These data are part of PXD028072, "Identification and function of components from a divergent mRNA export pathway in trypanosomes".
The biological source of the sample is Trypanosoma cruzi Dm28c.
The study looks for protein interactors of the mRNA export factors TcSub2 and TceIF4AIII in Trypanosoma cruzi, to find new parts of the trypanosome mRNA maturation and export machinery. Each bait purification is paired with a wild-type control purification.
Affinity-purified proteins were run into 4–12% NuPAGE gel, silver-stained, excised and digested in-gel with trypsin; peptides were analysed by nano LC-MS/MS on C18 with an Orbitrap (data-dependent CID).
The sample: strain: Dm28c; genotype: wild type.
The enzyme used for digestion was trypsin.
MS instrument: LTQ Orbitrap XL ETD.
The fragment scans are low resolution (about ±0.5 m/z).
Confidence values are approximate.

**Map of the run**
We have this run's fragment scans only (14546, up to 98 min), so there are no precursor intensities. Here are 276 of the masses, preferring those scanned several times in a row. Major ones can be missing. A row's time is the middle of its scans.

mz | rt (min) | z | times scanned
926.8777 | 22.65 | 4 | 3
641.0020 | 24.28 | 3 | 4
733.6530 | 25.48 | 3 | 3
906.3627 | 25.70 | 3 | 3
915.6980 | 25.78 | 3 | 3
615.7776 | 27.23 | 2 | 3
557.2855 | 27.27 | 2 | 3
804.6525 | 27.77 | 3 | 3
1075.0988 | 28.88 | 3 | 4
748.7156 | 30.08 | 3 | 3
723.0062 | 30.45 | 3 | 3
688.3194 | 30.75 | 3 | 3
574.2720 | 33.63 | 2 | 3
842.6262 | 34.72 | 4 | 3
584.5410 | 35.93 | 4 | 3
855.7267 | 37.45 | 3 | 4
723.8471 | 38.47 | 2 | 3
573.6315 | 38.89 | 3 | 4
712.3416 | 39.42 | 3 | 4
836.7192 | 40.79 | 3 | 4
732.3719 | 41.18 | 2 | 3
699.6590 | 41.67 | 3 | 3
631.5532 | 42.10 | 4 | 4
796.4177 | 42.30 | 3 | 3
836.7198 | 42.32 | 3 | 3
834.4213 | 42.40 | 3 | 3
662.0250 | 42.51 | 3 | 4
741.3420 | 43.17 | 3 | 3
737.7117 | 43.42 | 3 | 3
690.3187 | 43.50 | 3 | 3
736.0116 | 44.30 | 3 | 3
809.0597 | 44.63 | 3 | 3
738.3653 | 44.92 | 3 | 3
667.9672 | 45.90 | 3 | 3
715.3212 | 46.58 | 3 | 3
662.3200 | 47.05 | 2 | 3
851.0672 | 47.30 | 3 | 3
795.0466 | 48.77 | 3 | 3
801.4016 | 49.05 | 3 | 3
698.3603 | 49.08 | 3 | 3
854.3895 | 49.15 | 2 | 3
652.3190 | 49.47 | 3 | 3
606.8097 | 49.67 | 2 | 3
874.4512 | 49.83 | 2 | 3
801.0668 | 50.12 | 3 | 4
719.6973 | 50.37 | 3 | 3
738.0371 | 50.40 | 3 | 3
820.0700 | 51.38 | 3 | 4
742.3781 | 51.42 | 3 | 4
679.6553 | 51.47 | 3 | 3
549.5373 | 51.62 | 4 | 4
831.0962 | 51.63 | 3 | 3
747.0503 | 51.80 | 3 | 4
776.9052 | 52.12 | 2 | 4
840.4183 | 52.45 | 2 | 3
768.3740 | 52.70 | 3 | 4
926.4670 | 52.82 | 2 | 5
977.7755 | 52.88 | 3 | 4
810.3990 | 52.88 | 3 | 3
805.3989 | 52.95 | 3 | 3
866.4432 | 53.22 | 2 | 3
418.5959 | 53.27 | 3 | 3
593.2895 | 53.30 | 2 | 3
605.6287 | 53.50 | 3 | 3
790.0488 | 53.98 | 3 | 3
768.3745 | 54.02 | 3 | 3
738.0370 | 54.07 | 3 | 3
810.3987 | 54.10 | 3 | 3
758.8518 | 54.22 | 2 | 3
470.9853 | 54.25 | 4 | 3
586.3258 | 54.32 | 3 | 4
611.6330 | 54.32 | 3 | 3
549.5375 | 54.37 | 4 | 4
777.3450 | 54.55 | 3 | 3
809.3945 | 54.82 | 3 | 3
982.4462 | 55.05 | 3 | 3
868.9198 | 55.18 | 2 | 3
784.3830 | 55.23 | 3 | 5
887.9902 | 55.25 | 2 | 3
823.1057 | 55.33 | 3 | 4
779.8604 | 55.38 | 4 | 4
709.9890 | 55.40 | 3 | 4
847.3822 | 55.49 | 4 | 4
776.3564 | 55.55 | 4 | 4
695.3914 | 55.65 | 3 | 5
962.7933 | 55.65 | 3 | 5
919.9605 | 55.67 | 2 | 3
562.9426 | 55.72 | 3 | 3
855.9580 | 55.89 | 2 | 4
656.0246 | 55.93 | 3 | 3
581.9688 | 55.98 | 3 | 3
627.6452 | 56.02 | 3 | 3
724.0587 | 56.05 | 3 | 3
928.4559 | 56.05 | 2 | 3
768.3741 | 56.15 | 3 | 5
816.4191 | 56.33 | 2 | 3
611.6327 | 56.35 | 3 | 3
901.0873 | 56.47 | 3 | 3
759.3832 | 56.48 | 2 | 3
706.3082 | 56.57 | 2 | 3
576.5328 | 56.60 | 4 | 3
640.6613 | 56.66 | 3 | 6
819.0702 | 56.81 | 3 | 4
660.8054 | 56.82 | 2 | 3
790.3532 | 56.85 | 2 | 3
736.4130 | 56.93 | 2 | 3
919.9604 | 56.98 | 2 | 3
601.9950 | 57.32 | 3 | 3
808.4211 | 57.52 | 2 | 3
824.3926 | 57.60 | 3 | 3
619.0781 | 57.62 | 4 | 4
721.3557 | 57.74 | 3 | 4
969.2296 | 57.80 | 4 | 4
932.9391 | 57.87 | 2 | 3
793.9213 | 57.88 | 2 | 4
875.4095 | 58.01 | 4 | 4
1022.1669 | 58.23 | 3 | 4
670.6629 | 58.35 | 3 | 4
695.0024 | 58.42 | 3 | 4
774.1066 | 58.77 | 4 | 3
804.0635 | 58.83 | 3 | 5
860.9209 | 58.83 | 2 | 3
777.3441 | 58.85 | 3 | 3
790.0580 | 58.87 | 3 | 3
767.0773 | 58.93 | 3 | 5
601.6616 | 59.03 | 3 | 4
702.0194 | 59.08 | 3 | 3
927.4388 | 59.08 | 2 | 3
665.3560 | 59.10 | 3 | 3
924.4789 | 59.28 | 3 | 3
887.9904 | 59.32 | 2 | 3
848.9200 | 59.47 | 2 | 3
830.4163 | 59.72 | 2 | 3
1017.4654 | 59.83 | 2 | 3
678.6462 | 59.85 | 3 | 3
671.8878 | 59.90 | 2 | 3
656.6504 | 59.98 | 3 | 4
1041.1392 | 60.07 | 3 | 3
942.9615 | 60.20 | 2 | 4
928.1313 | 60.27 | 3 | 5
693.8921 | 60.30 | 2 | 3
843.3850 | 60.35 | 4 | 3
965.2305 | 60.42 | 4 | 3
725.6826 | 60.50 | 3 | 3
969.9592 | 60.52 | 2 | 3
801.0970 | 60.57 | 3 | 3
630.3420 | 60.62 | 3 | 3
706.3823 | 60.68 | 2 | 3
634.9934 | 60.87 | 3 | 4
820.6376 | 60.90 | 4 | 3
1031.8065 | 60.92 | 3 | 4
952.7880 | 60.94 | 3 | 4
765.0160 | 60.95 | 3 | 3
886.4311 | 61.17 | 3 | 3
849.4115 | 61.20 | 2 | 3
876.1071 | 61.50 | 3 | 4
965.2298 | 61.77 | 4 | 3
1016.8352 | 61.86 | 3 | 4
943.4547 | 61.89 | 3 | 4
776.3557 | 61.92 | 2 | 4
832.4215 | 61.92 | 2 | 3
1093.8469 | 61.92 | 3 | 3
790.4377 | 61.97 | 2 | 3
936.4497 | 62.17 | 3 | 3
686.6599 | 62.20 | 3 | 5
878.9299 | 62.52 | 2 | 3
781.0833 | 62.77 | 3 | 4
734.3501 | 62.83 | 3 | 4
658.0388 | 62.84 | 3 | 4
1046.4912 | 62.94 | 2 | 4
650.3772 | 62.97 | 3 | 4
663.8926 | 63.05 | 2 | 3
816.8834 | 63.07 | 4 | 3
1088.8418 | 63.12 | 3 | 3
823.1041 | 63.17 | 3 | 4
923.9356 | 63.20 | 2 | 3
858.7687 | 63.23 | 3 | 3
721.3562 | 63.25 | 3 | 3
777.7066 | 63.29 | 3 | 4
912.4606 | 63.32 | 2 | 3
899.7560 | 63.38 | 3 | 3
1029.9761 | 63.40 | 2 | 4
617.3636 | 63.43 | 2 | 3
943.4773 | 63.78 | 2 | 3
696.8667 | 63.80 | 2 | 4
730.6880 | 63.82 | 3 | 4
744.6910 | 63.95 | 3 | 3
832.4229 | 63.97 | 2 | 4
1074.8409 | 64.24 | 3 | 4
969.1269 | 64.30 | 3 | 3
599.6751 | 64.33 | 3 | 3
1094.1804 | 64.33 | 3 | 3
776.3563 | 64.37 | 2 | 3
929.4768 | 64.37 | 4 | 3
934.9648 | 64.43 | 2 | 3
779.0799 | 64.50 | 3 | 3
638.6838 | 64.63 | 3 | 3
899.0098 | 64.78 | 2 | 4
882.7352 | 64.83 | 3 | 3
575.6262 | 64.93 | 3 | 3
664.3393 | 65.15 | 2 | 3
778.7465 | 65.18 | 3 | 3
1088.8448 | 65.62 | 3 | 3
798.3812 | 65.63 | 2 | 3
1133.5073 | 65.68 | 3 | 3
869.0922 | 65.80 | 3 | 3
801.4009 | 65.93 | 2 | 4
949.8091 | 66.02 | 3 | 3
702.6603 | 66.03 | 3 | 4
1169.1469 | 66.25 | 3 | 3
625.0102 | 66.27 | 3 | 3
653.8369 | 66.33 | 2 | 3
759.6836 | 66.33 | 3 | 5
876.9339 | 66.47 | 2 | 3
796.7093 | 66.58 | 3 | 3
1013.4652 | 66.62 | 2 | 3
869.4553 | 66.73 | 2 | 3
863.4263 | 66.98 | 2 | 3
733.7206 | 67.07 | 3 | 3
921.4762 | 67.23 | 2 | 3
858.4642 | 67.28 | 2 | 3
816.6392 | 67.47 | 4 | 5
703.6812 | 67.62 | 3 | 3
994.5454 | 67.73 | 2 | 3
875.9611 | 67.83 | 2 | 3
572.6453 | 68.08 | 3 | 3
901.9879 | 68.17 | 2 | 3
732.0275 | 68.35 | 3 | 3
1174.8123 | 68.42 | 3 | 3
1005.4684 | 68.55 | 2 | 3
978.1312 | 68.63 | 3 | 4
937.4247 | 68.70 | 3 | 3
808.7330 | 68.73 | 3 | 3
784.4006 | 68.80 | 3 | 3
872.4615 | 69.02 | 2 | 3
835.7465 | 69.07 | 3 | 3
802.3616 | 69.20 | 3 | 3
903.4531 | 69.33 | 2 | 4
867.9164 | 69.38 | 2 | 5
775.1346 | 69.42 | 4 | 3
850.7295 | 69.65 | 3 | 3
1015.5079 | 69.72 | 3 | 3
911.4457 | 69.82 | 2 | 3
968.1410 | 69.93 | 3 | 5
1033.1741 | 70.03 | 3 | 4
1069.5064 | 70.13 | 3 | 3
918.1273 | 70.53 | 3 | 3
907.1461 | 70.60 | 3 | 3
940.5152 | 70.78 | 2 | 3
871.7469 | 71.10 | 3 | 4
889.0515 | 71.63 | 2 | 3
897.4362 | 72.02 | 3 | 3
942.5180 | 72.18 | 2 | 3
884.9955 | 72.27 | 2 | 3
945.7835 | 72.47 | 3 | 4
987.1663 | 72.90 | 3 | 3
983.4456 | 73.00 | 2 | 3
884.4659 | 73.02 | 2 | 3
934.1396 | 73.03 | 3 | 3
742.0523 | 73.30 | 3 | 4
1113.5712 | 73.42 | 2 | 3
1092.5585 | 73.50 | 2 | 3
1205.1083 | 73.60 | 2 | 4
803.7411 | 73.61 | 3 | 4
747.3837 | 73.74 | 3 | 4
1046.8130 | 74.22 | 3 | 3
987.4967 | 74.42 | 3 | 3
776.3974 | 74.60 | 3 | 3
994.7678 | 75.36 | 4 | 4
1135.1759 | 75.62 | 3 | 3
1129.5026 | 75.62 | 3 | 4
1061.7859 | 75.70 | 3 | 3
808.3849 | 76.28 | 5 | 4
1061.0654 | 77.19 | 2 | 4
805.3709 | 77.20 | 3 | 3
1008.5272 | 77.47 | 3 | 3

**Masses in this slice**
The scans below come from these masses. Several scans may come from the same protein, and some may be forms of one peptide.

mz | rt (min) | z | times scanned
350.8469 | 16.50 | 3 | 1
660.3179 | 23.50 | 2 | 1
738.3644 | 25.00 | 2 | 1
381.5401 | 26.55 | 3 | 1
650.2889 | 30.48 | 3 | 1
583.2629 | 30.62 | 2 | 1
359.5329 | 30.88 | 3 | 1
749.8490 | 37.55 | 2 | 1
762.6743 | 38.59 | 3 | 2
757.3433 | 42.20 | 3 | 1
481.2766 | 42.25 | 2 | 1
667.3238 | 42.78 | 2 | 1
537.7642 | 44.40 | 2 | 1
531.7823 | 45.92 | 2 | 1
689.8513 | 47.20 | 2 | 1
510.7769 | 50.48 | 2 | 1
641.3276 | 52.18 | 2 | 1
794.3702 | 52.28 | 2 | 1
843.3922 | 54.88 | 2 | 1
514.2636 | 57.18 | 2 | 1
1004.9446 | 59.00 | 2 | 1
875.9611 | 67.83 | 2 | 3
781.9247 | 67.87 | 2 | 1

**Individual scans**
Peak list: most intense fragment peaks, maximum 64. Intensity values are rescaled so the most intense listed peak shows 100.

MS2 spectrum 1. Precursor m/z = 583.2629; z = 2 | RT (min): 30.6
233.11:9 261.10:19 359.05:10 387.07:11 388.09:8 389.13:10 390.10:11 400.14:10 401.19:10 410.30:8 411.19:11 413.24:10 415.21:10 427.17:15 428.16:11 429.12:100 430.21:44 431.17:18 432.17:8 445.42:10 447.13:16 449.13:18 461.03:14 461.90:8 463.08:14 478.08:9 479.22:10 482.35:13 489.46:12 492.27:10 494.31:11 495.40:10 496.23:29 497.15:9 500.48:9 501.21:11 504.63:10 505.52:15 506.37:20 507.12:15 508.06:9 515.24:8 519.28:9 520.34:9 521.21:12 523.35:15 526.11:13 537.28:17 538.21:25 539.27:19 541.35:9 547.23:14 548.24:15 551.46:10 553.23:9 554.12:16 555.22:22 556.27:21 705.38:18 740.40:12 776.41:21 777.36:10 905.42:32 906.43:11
Putative peptide: MEEAFQGPEK
Confidence in the match: 60%
Peak labels:
mz,ion
233.11,a2
261.10,b2
390.10,b3
413.24,y4-NH3
705.38,y6
776.41,y7
777.36,y7 13C
905.42,y8
906.43,y8 13C

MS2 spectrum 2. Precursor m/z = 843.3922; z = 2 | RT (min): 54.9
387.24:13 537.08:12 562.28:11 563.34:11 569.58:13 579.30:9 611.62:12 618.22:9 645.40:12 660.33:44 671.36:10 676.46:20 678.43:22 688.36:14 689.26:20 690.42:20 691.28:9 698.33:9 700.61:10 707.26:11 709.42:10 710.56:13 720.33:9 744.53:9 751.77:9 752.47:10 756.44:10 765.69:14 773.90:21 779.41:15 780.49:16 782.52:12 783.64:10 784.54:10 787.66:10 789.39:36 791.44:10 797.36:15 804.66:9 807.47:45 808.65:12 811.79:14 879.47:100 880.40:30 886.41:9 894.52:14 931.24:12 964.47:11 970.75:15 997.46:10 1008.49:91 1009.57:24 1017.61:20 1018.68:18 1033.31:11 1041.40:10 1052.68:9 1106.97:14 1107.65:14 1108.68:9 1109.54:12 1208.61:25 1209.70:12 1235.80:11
Putative peptide: GFC[+57.0215]LTVEPGC[+57.0215]YINR
Confidence in the match: 90%
Peak labels:
mz,ion
579.30,b5
660.33,b6-H2O
678.43,b6
782.52,y6
789.39,b7-H2O
807.47,b7
808.65,b7 13C
879.47,y7
880.40,y7 13C
886.41,b8-H2O
1008.49,y8
1009.57,y8 13C
1107.65,y9
1108.68,y9 13C
1208.61,y10
1209.70,y10 13C

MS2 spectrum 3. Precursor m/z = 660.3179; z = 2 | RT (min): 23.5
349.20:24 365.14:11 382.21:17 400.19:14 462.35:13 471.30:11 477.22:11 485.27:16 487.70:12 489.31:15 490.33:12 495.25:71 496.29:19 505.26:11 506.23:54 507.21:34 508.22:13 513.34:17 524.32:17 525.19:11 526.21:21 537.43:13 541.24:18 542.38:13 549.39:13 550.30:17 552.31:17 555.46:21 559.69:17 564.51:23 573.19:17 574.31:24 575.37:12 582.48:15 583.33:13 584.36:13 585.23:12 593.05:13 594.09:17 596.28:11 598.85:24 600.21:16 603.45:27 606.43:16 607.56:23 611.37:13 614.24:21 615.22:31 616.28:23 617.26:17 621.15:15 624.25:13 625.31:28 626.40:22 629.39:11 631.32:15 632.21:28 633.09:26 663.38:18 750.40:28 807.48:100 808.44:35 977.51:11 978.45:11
Putative peptide: unidentified

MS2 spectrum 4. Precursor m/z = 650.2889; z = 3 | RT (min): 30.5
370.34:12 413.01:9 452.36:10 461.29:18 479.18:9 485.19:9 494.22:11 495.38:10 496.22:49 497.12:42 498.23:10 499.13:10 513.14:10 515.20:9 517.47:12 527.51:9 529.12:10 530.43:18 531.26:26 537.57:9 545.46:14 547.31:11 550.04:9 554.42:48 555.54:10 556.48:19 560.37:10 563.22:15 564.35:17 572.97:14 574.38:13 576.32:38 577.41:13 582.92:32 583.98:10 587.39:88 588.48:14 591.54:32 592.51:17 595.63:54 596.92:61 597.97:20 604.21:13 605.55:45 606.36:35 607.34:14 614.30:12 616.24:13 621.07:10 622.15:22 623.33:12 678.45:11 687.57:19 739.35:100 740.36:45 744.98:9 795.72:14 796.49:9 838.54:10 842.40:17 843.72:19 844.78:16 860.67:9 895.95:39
Putative peptide: GTAGEHSDSPDGVYDISNK
Confidence in the match: 99%
Peak labels:
mz,ion
461.29,y4
554.42,y10++
556.48,b12++
576.32,y5
577.41,y5 13C
687.57,b14++
739.35,y6
740.36,y6 13C
744.98,b15++
838.54,y7
842.40,b9
860.67,y16++
895.95,y17++

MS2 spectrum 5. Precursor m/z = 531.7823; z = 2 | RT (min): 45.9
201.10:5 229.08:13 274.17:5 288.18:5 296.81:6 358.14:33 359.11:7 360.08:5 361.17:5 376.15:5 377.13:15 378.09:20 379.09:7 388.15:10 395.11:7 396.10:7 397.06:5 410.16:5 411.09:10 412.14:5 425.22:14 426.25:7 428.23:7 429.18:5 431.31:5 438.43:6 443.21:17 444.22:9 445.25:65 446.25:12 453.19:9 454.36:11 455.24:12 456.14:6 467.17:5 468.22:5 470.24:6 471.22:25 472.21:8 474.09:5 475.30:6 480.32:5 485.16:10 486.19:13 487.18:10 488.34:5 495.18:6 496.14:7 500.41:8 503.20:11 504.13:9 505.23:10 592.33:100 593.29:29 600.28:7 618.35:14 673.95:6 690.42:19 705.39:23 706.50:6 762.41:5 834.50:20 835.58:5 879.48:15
Putative peptide: LDEIFGNVR
Confidence in the match: 99%
Peak labels:
mz,ion
201.10,a2
229.08,b2
274.17,y2
358.14,b3
359.11,b3 13C
388.15,y3
428.23,y4-NH3
443.21,a4
445.25,y4
446.25,y4 13C
453.19,b4-H2O
471.22,b4
472.21,b4 13C
475.30,y8++
592.33,y5
593.29,y5 13C
600.28,b5-H2O
618.35,b5
705.39,y6
706.50,y6 13C
834.50,y7
835.58,y7 13C

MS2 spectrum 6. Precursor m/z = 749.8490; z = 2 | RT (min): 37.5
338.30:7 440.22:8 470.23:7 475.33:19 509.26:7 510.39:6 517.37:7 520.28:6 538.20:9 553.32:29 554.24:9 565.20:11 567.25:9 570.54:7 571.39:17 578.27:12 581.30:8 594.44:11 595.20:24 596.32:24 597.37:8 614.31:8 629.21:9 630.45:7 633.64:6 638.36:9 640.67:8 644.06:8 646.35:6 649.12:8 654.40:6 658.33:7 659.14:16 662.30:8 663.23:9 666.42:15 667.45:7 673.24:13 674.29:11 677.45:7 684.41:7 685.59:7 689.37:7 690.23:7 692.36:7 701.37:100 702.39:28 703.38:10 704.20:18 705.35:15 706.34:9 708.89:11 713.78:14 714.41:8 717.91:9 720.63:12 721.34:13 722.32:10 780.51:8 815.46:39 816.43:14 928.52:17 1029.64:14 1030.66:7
Putative peptide: [-17.0265]-QATGETLNPEHYR
Confidence in the match: 99%
Peak labels:
mz,ion
338.30,y2
470.23,b5
475.33,y3
553.32,b6-H2O
571.39,b6
666.42,b7-H2O
701.37,y5
702.39,y5 13C
780.51,b8-H2O
815.46,y6
816.43,y6 13C
928.52,y7
1029.64,y8
1030.66,y8 13C

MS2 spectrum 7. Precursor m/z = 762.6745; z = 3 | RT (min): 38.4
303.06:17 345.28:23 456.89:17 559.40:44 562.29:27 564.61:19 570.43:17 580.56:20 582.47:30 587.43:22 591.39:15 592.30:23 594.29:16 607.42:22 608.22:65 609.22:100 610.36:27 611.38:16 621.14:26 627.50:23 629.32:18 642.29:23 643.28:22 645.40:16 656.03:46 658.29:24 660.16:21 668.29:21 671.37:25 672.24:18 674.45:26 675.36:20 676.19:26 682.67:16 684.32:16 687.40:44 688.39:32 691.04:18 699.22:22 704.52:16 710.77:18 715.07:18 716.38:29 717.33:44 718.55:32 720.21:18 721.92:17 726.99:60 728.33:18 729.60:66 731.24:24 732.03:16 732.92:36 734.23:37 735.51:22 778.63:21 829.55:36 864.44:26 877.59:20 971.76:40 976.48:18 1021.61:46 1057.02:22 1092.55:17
Putative peptide: ADRDESSPYAAM[+15.9949]M[+15.9949]AAQDVVAR
Confidence in the match: 99%
Peak labels:
mz,ion
345.28,y3
559.40,y5
562.29,y10++
582.47,b11++
587.43,b5
656.03,b12++
674.45,b6
687.40,y6
715.07,y13++
729.60,b13++
829.55,y8
864.44,b16++
971.76,b18++
976.48,y9
1092.55,b10

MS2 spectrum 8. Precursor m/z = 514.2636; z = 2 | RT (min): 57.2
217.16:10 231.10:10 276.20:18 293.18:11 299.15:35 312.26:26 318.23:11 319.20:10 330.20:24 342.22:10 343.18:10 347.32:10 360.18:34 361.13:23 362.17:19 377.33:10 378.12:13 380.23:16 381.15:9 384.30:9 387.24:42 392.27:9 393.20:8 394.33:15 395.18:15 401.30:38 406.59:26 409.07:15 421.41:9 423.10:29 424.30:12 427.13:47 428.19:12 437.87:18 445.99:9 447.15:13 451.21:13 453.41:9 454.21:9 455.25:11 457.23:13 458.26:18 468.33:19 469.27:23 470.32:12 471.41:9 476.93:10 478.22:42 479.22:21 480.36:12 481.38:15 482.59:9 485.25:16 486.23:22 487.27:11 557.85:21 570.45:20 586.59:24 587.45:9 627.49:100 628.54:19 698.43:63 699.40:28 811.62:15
Putative peptide: DTLAGFFTR
Confidence in the match: 99%
Peak labels:
mz,ion
217.16,b2
276.20,y2
312.26,b3-H2O
330.20,b3
401.30,b4
458.26,b5
570.45,y4
627.49,y5
628.54,y5 13C
698.43,y6
699.40,y6 13C
811.62,y7

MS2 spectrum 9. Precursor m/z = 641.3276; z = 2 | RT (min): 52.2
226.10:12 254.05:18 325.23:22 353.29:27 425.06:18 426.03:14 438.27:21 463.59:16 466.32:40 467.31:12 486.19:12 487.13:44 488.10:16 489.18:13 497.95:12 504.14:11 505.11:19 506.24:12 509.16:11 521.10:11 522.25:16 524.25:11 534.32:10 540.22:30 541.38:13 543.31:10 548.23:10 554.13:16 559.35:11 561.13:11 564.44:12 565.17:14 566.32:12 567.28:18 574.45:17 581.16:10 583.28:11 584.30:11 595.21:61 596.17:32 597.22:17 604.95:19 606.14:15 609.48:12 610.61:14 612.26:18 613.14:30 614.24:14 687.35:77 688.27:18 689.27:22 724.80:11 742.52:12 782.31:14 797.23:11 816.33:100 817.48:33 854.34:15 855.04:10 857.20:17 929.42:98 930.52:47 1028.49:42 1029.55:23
Putative peptide: GPVVLEFDSYR
Confidence in the match: 99%
Peak labels:
mz,ion
226.10,a3
254.05,b3
325.23,a4
353.29,b4
425.06,y3
466.32,b5
467.31,b5 13C
522.25,y4-H2O
540.22,y4
541.38,y4 13C
564.44,y9++
595.21,b6
687.35,y5
688.27,y5 13C
742.52,b7
816.33,y6
817.48,y6 13C
929.42,y7
930.52,y7 13C
1028.49,y8
1029.55,y8 13C

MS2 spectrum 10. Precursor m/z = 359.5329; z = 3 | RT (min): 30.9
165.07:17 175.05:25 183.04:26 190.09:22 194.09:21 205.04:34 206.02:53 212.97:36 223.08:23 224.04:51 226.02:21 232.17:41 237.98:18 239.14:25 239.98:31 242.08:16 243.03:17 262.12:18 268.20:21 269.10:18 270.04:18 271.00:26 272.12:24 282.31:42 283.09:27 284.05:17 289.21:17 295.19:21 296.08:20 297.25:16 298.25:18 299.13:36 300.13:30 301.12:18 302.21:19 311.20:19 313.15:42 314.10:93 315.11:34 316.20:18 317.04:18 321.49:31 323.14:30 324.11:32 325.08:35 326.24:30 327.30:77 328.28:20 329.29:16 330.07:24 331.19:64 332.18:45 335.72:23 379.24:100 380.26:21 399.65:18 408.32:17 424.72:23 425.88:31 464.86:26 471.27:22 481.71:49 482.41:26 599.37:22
Putative peptide: GGNLKEVFGR
Confidence in the match: 99%
Peak labels:
mz,ion
175.05,y1
232.17,y2
379.24,y3
380.26,y3 13C
424.72,y7++
481.71,y8++
599.37,b6

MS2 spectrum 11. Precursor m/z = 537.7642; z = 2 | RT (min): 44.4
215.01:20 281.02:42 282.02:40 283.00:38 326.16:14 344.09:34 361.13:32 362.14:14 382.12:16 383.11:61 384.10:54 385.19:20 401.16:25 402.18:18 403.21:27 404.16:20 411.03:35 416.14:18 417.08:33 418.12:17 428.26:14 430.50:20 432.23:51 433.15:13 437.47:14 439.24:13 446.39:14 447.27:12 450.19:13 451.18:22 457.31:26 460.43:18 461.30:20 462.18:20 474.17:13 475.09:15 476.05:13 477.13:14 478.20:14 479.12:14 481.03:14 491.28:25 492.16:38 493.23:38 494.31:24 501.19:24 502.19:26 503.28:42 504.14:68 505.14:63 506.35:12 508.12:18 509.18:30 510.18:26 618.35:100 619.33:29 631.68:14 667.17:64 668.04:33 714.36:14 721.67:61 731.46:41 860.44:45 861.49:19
Putative peptide: VDELDAAWR
Confidence in the match: 99%
Peak labels:
mz,ion
215.01,b2
326.16,b3-H2O
344.09,b3
361.13,y2
432.23,y3
433.15,y3 13C
439.24,b4-H2O
457.31,b4
503.28,y4
618.35,y5
619.33,y5 13C
714.36,b7
731.46,y6
860.44,y7
861.49,y7 13C

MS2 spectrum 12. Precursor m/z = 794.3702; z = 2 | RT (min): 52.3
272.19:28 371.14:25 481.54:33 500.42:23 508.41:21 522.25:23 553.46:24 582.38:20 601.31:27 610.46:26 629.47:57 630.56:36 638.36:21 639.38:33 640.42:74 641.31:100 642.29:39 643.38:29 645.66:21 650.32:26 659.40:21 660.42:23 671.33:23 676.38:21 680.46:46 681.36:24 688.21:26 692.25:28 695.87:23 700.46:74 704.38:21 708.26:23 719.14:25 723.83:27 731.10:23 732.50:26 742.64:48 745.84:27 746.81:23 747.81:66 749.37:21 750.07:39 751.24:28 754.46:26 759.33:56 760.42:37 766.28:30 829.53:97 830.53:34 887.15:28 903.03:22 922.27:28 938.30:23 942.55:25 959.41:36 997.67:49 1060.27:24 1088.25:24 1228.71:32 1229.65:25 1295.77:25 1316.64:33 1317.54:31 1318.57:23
Putative peptide: DLMDGNIEAEEVPR
Confidence in the match: 99%
Peak labels:
mz,ion
272.19,y2
500.42,y4
629.47,y5
680.46,y12++
700.46,y6
759.33,b7
829.53,y7
830.53,y7 13C
942.55,y8
959.41,b9
1228.71,y11
1229.65,y11 13C
1316.64,b12
1317.54,b12 13C

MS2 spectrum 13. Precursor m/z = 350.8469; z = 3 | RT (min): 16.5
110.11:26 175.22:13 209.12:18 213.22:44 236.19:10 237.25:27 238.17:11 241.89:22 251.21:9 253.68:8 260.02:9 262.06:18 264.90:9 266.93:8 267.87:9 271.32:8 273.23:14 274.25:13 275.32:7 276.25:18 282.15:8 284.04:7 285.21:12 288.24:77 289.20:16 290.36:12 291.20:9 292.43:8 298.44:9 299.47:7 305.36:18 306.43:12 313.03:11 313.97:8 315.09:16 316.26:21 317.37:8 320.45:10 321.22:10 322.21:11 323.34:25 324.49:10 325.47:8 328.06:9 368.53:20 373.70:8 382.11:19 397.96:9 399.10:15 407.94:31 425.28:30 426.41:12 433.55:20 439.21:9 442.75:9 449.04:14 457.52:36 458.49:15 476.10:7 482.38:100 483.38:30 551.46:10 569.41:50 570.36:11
Putative peptide: HVNMSGHIR
Confidence in the match: 99%
Peak labels:
mz,ion
175.22,y1
213.22,y3++
237.25,b2
241.89,y4++ or b4++
285.21,y5++ or b5++
288.24,y2
407.94,y7++
425.28,y3
457.52,y8++
482.38,y4
483.38,y4 13C
569.41,y5
570.36,y5 13C

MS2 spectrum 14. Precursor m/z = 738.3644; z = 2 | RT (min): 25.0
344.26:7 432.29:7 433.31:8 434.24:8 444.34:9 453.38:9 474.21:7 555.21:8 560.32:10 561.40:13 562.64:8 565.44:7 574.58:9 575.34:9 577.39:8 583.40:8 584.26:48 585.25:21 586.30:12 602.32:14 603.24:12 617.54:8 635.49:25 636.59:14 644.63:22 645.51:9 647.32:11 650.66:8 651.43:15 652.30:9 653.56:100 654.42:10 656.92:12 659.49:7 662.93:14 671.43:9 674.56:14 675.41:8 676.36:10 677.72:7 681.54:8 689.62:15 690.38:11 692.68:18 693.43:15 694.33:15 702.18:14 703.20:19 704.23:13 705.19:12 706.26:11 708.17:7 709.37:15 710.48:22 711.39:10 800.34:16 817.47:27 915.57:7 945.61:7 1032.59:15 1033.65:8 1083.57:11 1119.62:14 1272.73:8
Putative peptide: AVWSSQQQQQTGK
Confidence in the match: 99%
Peak labels:
mz,ion
433.31,y4
444.34,b4
560.32,y10++
561.40,y5
653.56,y11++
659.49,b6
671.43,y6-H2O
703.20,y12++
817.47,y7
915.57,b8
945.61,y8
1032.59,y9
1033.65,y9 13C
1119.62,y10
1272.73,b11

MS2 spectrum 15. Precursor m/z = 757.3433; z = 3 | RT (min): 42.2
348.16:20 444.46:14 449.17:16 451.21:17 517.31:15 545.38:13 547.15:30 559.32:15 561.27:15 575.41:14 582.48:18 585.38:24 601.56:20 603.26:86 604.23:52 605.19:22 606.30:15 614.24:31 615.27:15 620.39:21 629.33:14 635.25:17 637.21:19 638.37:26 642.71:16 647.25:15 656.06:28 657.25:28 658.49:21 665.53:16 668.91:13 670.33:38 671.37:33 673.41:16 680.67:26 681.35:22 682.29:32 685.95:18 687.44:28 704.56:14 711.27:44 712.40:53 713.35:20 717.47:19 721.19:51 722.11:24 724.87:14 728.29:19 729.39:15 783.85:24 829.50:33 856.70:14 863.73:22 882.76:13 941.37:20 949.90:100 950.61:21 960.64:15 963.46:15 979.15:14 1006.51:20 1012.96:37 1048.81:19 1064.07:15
Relative to scan 7, this peptide measures about 15.99 Da lighter. Recurring here: that scan's b11++, b12++, y5, y6 and y8. Shifted by that mass, divided by the ion's charge: scan 7's b13++ to 721.19, b16++ to 856.70, b18++ to 963.46, y9 to 960.64.
Putative peptide: ADRDESSPYAAM[+15.9949]MAAQDVVAR
Confidence in the match: 80%
Other candidates: ADRDESSPYAAMM[+15.9949]AAQDVVAR (confidence 15%)
Peak labels, assuming the first:
mz,ion
444.46,y4
559.32,y5
582.48,b11++
656.06,b12++
687.44,y6
712.40,b13-H2O++
721.19,b13++
829.50,y8
856.70,b16++
960.64,y9
963.46,b18++
1012.96,b19++
1048.81,b20++

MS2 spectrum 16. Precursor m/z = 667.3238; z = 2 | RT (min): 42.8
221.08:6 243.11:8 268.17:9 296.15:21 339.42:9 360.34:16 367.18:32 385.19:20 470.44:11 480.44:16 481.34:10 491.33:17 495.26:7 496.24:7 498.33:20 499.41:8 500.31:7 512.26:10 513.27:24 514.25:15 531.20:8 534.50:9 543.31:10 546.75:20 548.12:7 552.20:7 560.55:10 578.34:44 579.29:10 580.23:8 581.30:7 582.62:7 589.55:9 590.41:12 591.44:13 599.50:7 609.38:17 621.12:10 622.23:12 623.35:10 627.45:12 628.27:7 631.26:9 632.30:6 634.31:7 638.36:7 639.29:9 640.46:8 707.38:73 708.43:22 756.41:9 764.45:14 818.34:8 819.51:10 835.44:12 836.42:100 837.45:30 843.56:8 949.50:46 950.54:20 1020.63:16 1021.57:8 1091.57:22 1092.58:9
Putative peptide: EIAALEESMNAR
Confidence in the match: 99%
Peak labels:
mz,ion
243.11,b2
296.15,b3-H2O
360.34,y3
367.18,b4-H2O
385.19,b4
470.44,a5
480.44,b5-H2O
491.33,y4
498.33,b5
499.41,b5 13C
578.34,y5
579.29,y5 13C
609.38,b6-H2O
627.45,b6
707.38,y6
708.43,y6 13C
756.41,b7
818.34,y7-H2O
836.42,y7
837.45,y7 13C
843.56,b8
949.50,y8
950.54,y8 13C
1020.63,y9
1021.57,y9 13C
1091.57,y10
1092.58,y10 13C

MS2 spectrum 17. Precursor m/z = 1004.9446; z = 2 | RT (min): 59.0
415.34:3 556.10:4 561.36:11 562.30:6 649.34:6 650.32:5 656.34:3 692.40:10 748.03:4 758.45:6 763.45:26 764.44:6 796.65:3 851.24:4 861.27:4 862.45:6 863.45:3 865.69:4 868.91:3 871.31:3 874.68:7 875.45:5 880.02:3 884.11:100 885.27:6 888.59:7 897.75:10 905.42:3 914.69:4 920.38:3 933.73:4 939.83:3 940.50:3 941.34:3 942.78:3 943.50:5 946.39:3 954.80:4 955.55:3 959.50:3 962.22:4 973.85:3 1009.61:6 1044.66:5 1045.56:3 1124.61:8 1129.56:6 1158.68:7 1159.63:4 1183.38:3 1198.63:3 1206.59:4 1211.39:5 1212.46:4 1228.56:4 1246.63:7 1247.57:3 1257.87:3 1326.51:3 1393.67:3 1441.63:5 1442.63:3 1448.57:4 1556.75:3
Putative peptide: ELPLDDDSDFVAMEQER
Confidence in the match: 99%
Peak labels:
mz,ion
415.34,y3-NH3
561.36,y4
562.30,y4 13C
692.40,y5
763.45,y6
764.44,y6 13C
862.45,y7
863.45,y7 13C
884.11,y15++
940.50,y16++
1009.61,y8
1124.61,y9
1129.56,b10-H2O
1228.56,b11-H2O
1246.63,b11
1247.57,b11 13C
1441.63,y12
1442.63,y12 13C
1556.75,y13

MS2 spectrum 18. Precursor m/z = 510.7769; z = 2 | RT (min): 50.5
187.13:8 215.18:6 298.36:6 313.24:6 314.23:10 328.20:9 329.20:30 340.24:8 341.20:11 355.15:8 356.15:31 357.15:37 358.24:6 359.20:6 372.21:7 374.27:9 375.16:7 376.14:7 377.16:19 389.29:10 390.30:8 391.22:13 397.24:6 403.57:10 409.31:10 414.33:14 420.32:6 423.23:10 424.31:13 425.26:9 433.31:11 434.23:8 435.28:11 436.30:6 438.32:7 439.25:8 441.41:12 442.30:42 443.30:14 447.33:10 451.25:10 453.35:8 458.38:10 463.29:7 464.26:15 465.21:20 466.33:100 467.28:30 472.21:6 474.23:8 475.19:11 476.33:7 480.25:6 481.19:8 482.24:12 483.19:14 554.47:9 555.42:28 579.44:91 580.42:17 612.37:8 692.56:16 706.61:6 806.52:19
Putative peptide: DVNILGYAR
Confidence in the match: 99%
Peak labels:
mz,ion
187.13,a2
215.18,b2
329.20,b3
409.31,y3
414.33,a4
424.31,b4-H2O
442.30,b4
443.30,b4 13C
453.35,y8++
466.33,y4
467.28,y4 13C
555.42,b5
579.44,y5
580.42,y5 13C
612.37,b6
692.56,y6
806.52,y7

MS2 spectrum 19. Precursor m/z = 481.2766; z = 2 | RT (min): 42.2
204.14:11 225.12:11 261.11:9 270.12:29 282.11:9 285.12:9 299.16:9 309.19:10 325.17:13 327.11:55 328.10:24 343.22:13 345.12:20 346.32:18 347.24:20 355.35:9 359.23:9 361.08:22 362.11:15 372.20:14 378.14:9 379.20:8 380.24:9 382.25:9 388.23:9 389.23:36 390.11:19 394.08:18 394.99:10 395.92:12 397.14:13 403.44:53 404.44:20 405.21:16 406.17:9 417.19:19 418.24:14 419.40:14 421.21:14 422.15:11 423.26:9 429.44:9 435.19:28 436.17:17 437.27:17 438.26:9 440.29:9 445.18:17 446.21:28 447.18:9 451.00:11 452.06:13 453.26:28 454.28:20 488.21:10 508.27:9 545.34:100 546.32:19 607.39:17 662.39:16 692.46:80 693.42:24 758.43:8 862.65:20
Putative peptide: unassigned

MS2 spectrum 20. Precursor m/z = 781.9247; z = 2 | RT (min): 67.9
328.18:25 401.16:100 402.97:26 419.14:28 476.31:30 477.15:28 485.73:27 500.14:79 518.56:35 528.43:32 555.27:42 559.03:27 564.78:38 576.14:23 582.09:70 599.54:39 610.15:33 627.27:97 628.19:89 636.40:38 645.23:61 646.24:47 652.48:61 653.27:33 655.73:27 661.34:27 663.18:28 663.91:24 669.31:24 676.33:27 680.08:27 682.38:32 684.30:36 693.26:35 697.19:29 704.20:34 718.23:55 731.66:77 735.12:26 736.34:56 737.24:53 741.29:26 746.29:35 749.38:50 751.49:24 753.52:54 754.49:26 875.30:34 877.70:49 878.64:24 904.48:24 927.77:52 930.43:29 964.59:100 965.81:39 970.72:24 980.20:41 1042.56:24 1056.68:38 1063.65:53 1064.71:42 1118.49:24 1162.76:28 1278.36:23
Putative peptide: [+42.0106]-ASAEVVSKLEAAFAK
Confidence in the match: 99%
Peak labels:
mz,ion
401.16,b4
500.14,b5
582.09,y11++
599.54,b6
636.40,y6
749.38,y7
877.70,y8
878.64,y8 13C
964.59,y9
1056.68,b10
1063.65,y10
1064.71,y10 13C
1162.76,y11

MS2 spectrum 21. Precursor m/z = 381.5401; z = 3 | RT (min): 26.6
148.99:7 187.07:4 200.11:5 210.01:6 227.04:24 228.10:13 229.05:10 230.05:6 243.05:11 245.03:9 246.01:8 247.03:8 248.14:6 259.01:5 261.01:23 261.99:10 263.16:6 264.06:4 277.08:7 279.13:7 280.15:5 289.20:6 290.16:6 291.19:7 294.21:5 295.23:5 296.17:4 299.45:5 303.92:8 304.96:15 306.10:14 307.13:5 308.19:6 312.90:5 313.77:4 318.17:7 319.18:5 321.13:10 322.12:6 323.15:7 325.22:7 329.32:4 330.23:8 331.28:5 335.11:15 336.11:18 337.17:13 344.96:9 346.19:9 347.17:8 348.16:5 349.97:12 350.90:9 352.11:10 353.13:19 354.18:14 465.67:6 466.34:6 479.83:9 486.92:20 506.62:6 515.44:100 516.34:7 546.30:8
Putative peptide: IGGVHAATNFR
Confidence in the match: 95%
Peak labels:
mz,ion
304.96,y5++
486.92,y9++
515.44,y10++

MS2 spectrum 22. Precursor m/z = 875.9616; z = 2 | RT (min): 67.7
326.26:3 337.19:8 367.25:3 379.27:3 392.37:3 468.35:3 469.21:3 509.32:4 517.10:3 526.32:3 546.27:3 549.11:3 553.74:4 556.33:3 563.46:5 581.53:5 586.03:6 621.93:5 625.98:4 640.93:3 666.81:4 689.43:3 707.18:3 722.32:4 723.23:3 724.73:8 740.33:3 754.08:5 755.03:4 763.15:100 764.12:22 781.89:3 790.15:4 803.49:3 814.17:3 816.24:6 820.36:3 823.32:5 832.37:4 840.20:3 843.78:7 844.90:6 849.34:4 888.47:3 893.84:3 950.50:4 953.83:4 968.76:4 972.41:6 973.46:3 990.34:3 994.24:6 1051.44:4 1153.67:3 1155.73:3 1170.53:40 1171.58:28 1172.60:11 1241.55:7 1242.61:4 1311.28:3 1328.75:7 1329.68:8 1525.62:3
Putative peptide: LLPVSAPTPADYFFGR
Confidence in the match: 99%
Peak labels:
mz,ion
379.27,y3
509.32,y4-NH3
526.32,y4
563.46,b6-H2O
689.43,y5
763.15,y14++
972.41,y8
973.46,y8 13C
1170.53,y10
1171.58,y10 13C
1241.55,y11
1242.61,y11 13C
1328.75,y12

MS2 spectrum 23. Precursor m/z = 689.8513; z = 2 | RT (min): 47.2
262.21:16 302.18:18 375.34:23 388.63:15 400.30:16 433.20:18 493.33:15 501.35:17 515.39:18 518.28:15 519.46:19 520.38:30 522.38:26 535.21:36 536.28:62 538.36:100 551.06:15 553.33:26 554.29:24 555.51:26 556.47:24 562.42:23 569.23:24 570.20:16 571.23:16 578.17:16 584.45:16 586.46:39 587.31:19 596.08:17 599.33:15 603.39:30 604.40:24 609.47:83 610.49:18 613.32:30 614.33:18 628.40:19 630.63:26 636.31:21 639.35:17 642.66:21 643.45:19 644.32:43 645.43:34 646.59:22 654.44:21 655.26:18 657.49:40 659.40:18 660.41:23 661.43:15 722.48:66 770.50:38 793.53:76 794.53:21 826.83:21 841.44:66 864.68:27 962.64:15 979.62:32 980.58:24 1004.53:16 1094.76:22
Putative peptide: AAAADDAALAYISR
Confidence in the match: 99%
Peak labels:
mz,ion
262.21,y2
375.34,y3
400.30,b5
515.39,b6
520.38,y4-H2O
538.36,y4
586.46,b7
587.31,b7 13C
609.47,y5
610.49,y5 13C
639.35,b8-H2O
654.44,y13++
657.49,b8
722.48,y6
770.50,b9
793.53,y7
794.53,y7 13C
841.44,b10
864.68,y8
962.64,y9-NH3
979.62,y9
980.58,y9 13C
1004.53,b11
1094.76,y10

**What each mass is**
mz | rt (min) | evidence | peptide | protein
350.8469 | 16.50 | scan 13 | HVNMSGHIR | 40S ribosomal protein S11 (V5BHG4)
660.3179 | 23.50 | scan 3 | no label | -
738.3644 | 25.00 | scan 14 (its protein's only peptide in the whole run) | AVWSSQQQQQTGK | Uncharacterized protein (V5BAT7) (rests on one peptide)
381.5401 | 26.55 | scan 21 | IGGVHAATNFR | Putative calpain cysteine peptidase (A0A2V2XFM0)
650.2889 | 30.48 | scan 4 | GTAGEHSDSPDGVYDISNK | Arginine kinase (O96507)
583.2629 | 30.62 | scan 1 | MEEAFQGPEK (uncertain) | G6PDH1, if the peptide is right
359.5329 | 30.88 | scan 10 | GGNLKEVFGR | Arginine kinase (O96507)
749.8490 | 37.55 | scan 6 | [-17.0265]-QATGETLNPEHYR | carboxypeptidase Taq (V5DQA0)
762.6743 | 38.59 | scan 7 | ADRDESSPYAAM[+15.9949]M[+15.9949]AAQDVVAR | 40S ribosomal protein S14 (A0A2V2VW15)
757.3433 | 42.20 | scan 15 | ADRDESSPYAAM[+15.9949]MAAQDVVAR (site uncertain) | 40S ribosomal protein S14 (A0A2V2VW15)
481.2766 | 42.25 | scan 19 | no label | -
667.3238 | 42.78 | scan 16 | EIAALEESMNAR | Putative calpain cysteine peptidase (A0A2V2XFM0)
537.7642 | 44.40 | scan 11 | VDELDAAWR | G6PDH1
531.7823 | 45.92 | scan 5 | LDEIFGNVR | carboxypeptidase Taq (V5DQA0)
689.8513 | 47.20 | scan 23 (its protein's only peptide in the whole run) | AAAADDAALAYISR | Hexosyltransferase (A0A2V2UFG9) (rests on one peptide)
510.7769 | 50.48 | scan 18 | DVNILGYAR | G6PDH1
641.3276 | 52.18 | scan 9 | GPVVLEFDSYR | Pyruvate dehydrogenase E1 component subunit alpha (V5AZ52)
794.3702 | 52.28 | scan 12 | DLMDGNIEAEEVPR | carboxypeptidase Taq (V5DQA0)
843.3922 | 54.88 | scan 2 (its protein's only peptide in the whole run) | GFC[+57.0215]LTVEPGC[+57.0215]YINR | Xaa-Pro dipeptidase (V5B3T7) (rests on one peptide)
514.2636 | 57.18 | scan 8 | DTLAGFFTR | G6PDH1
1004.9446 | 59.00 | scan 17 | ELPLDDDSDFVAMEQER | Putative calpain cysteine peptidase (A0A2V2XFM0)
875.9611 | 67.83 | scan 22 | LLPVSAPTPADYFFGR | Uncharacterized protein (V5BD50)
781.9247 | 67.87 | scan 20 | [+42.0106]-ASAEVVSKLEAAFAK | Arginine kinase (O96507)

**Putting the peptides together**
- Scans 4, 10 and 20: 3 peptides of Arginine kinase (O96507). These scans cover residues 2-16, 236-245 and 310-328 of its 357 residues.
- Scans 5, 6 and 12: 3 peptides of carboxypeptidase Taq (TCDM_01553, V5DQA0). These scans cover residues 169-177, 369-382 and 479-491 of its 503 residues.
- Scans 8, 11 and 18: 3 peptides of Glucose-6-phosphate 1-dehydrogenase (G6PDH1, Q1WBU6). These scans cover residues 101-109, 121-129 and 496-504 of its 555 residues. Scan 1 may belong here too.
- Scans 16, 17 and 21: 3 peptides of Putative calpain cysteine peptidase (C3747_9g251, A0A2V2XFM0). These scans cover residues 530-540, 2250-2261 and 2288-2304 of its 6436 residues.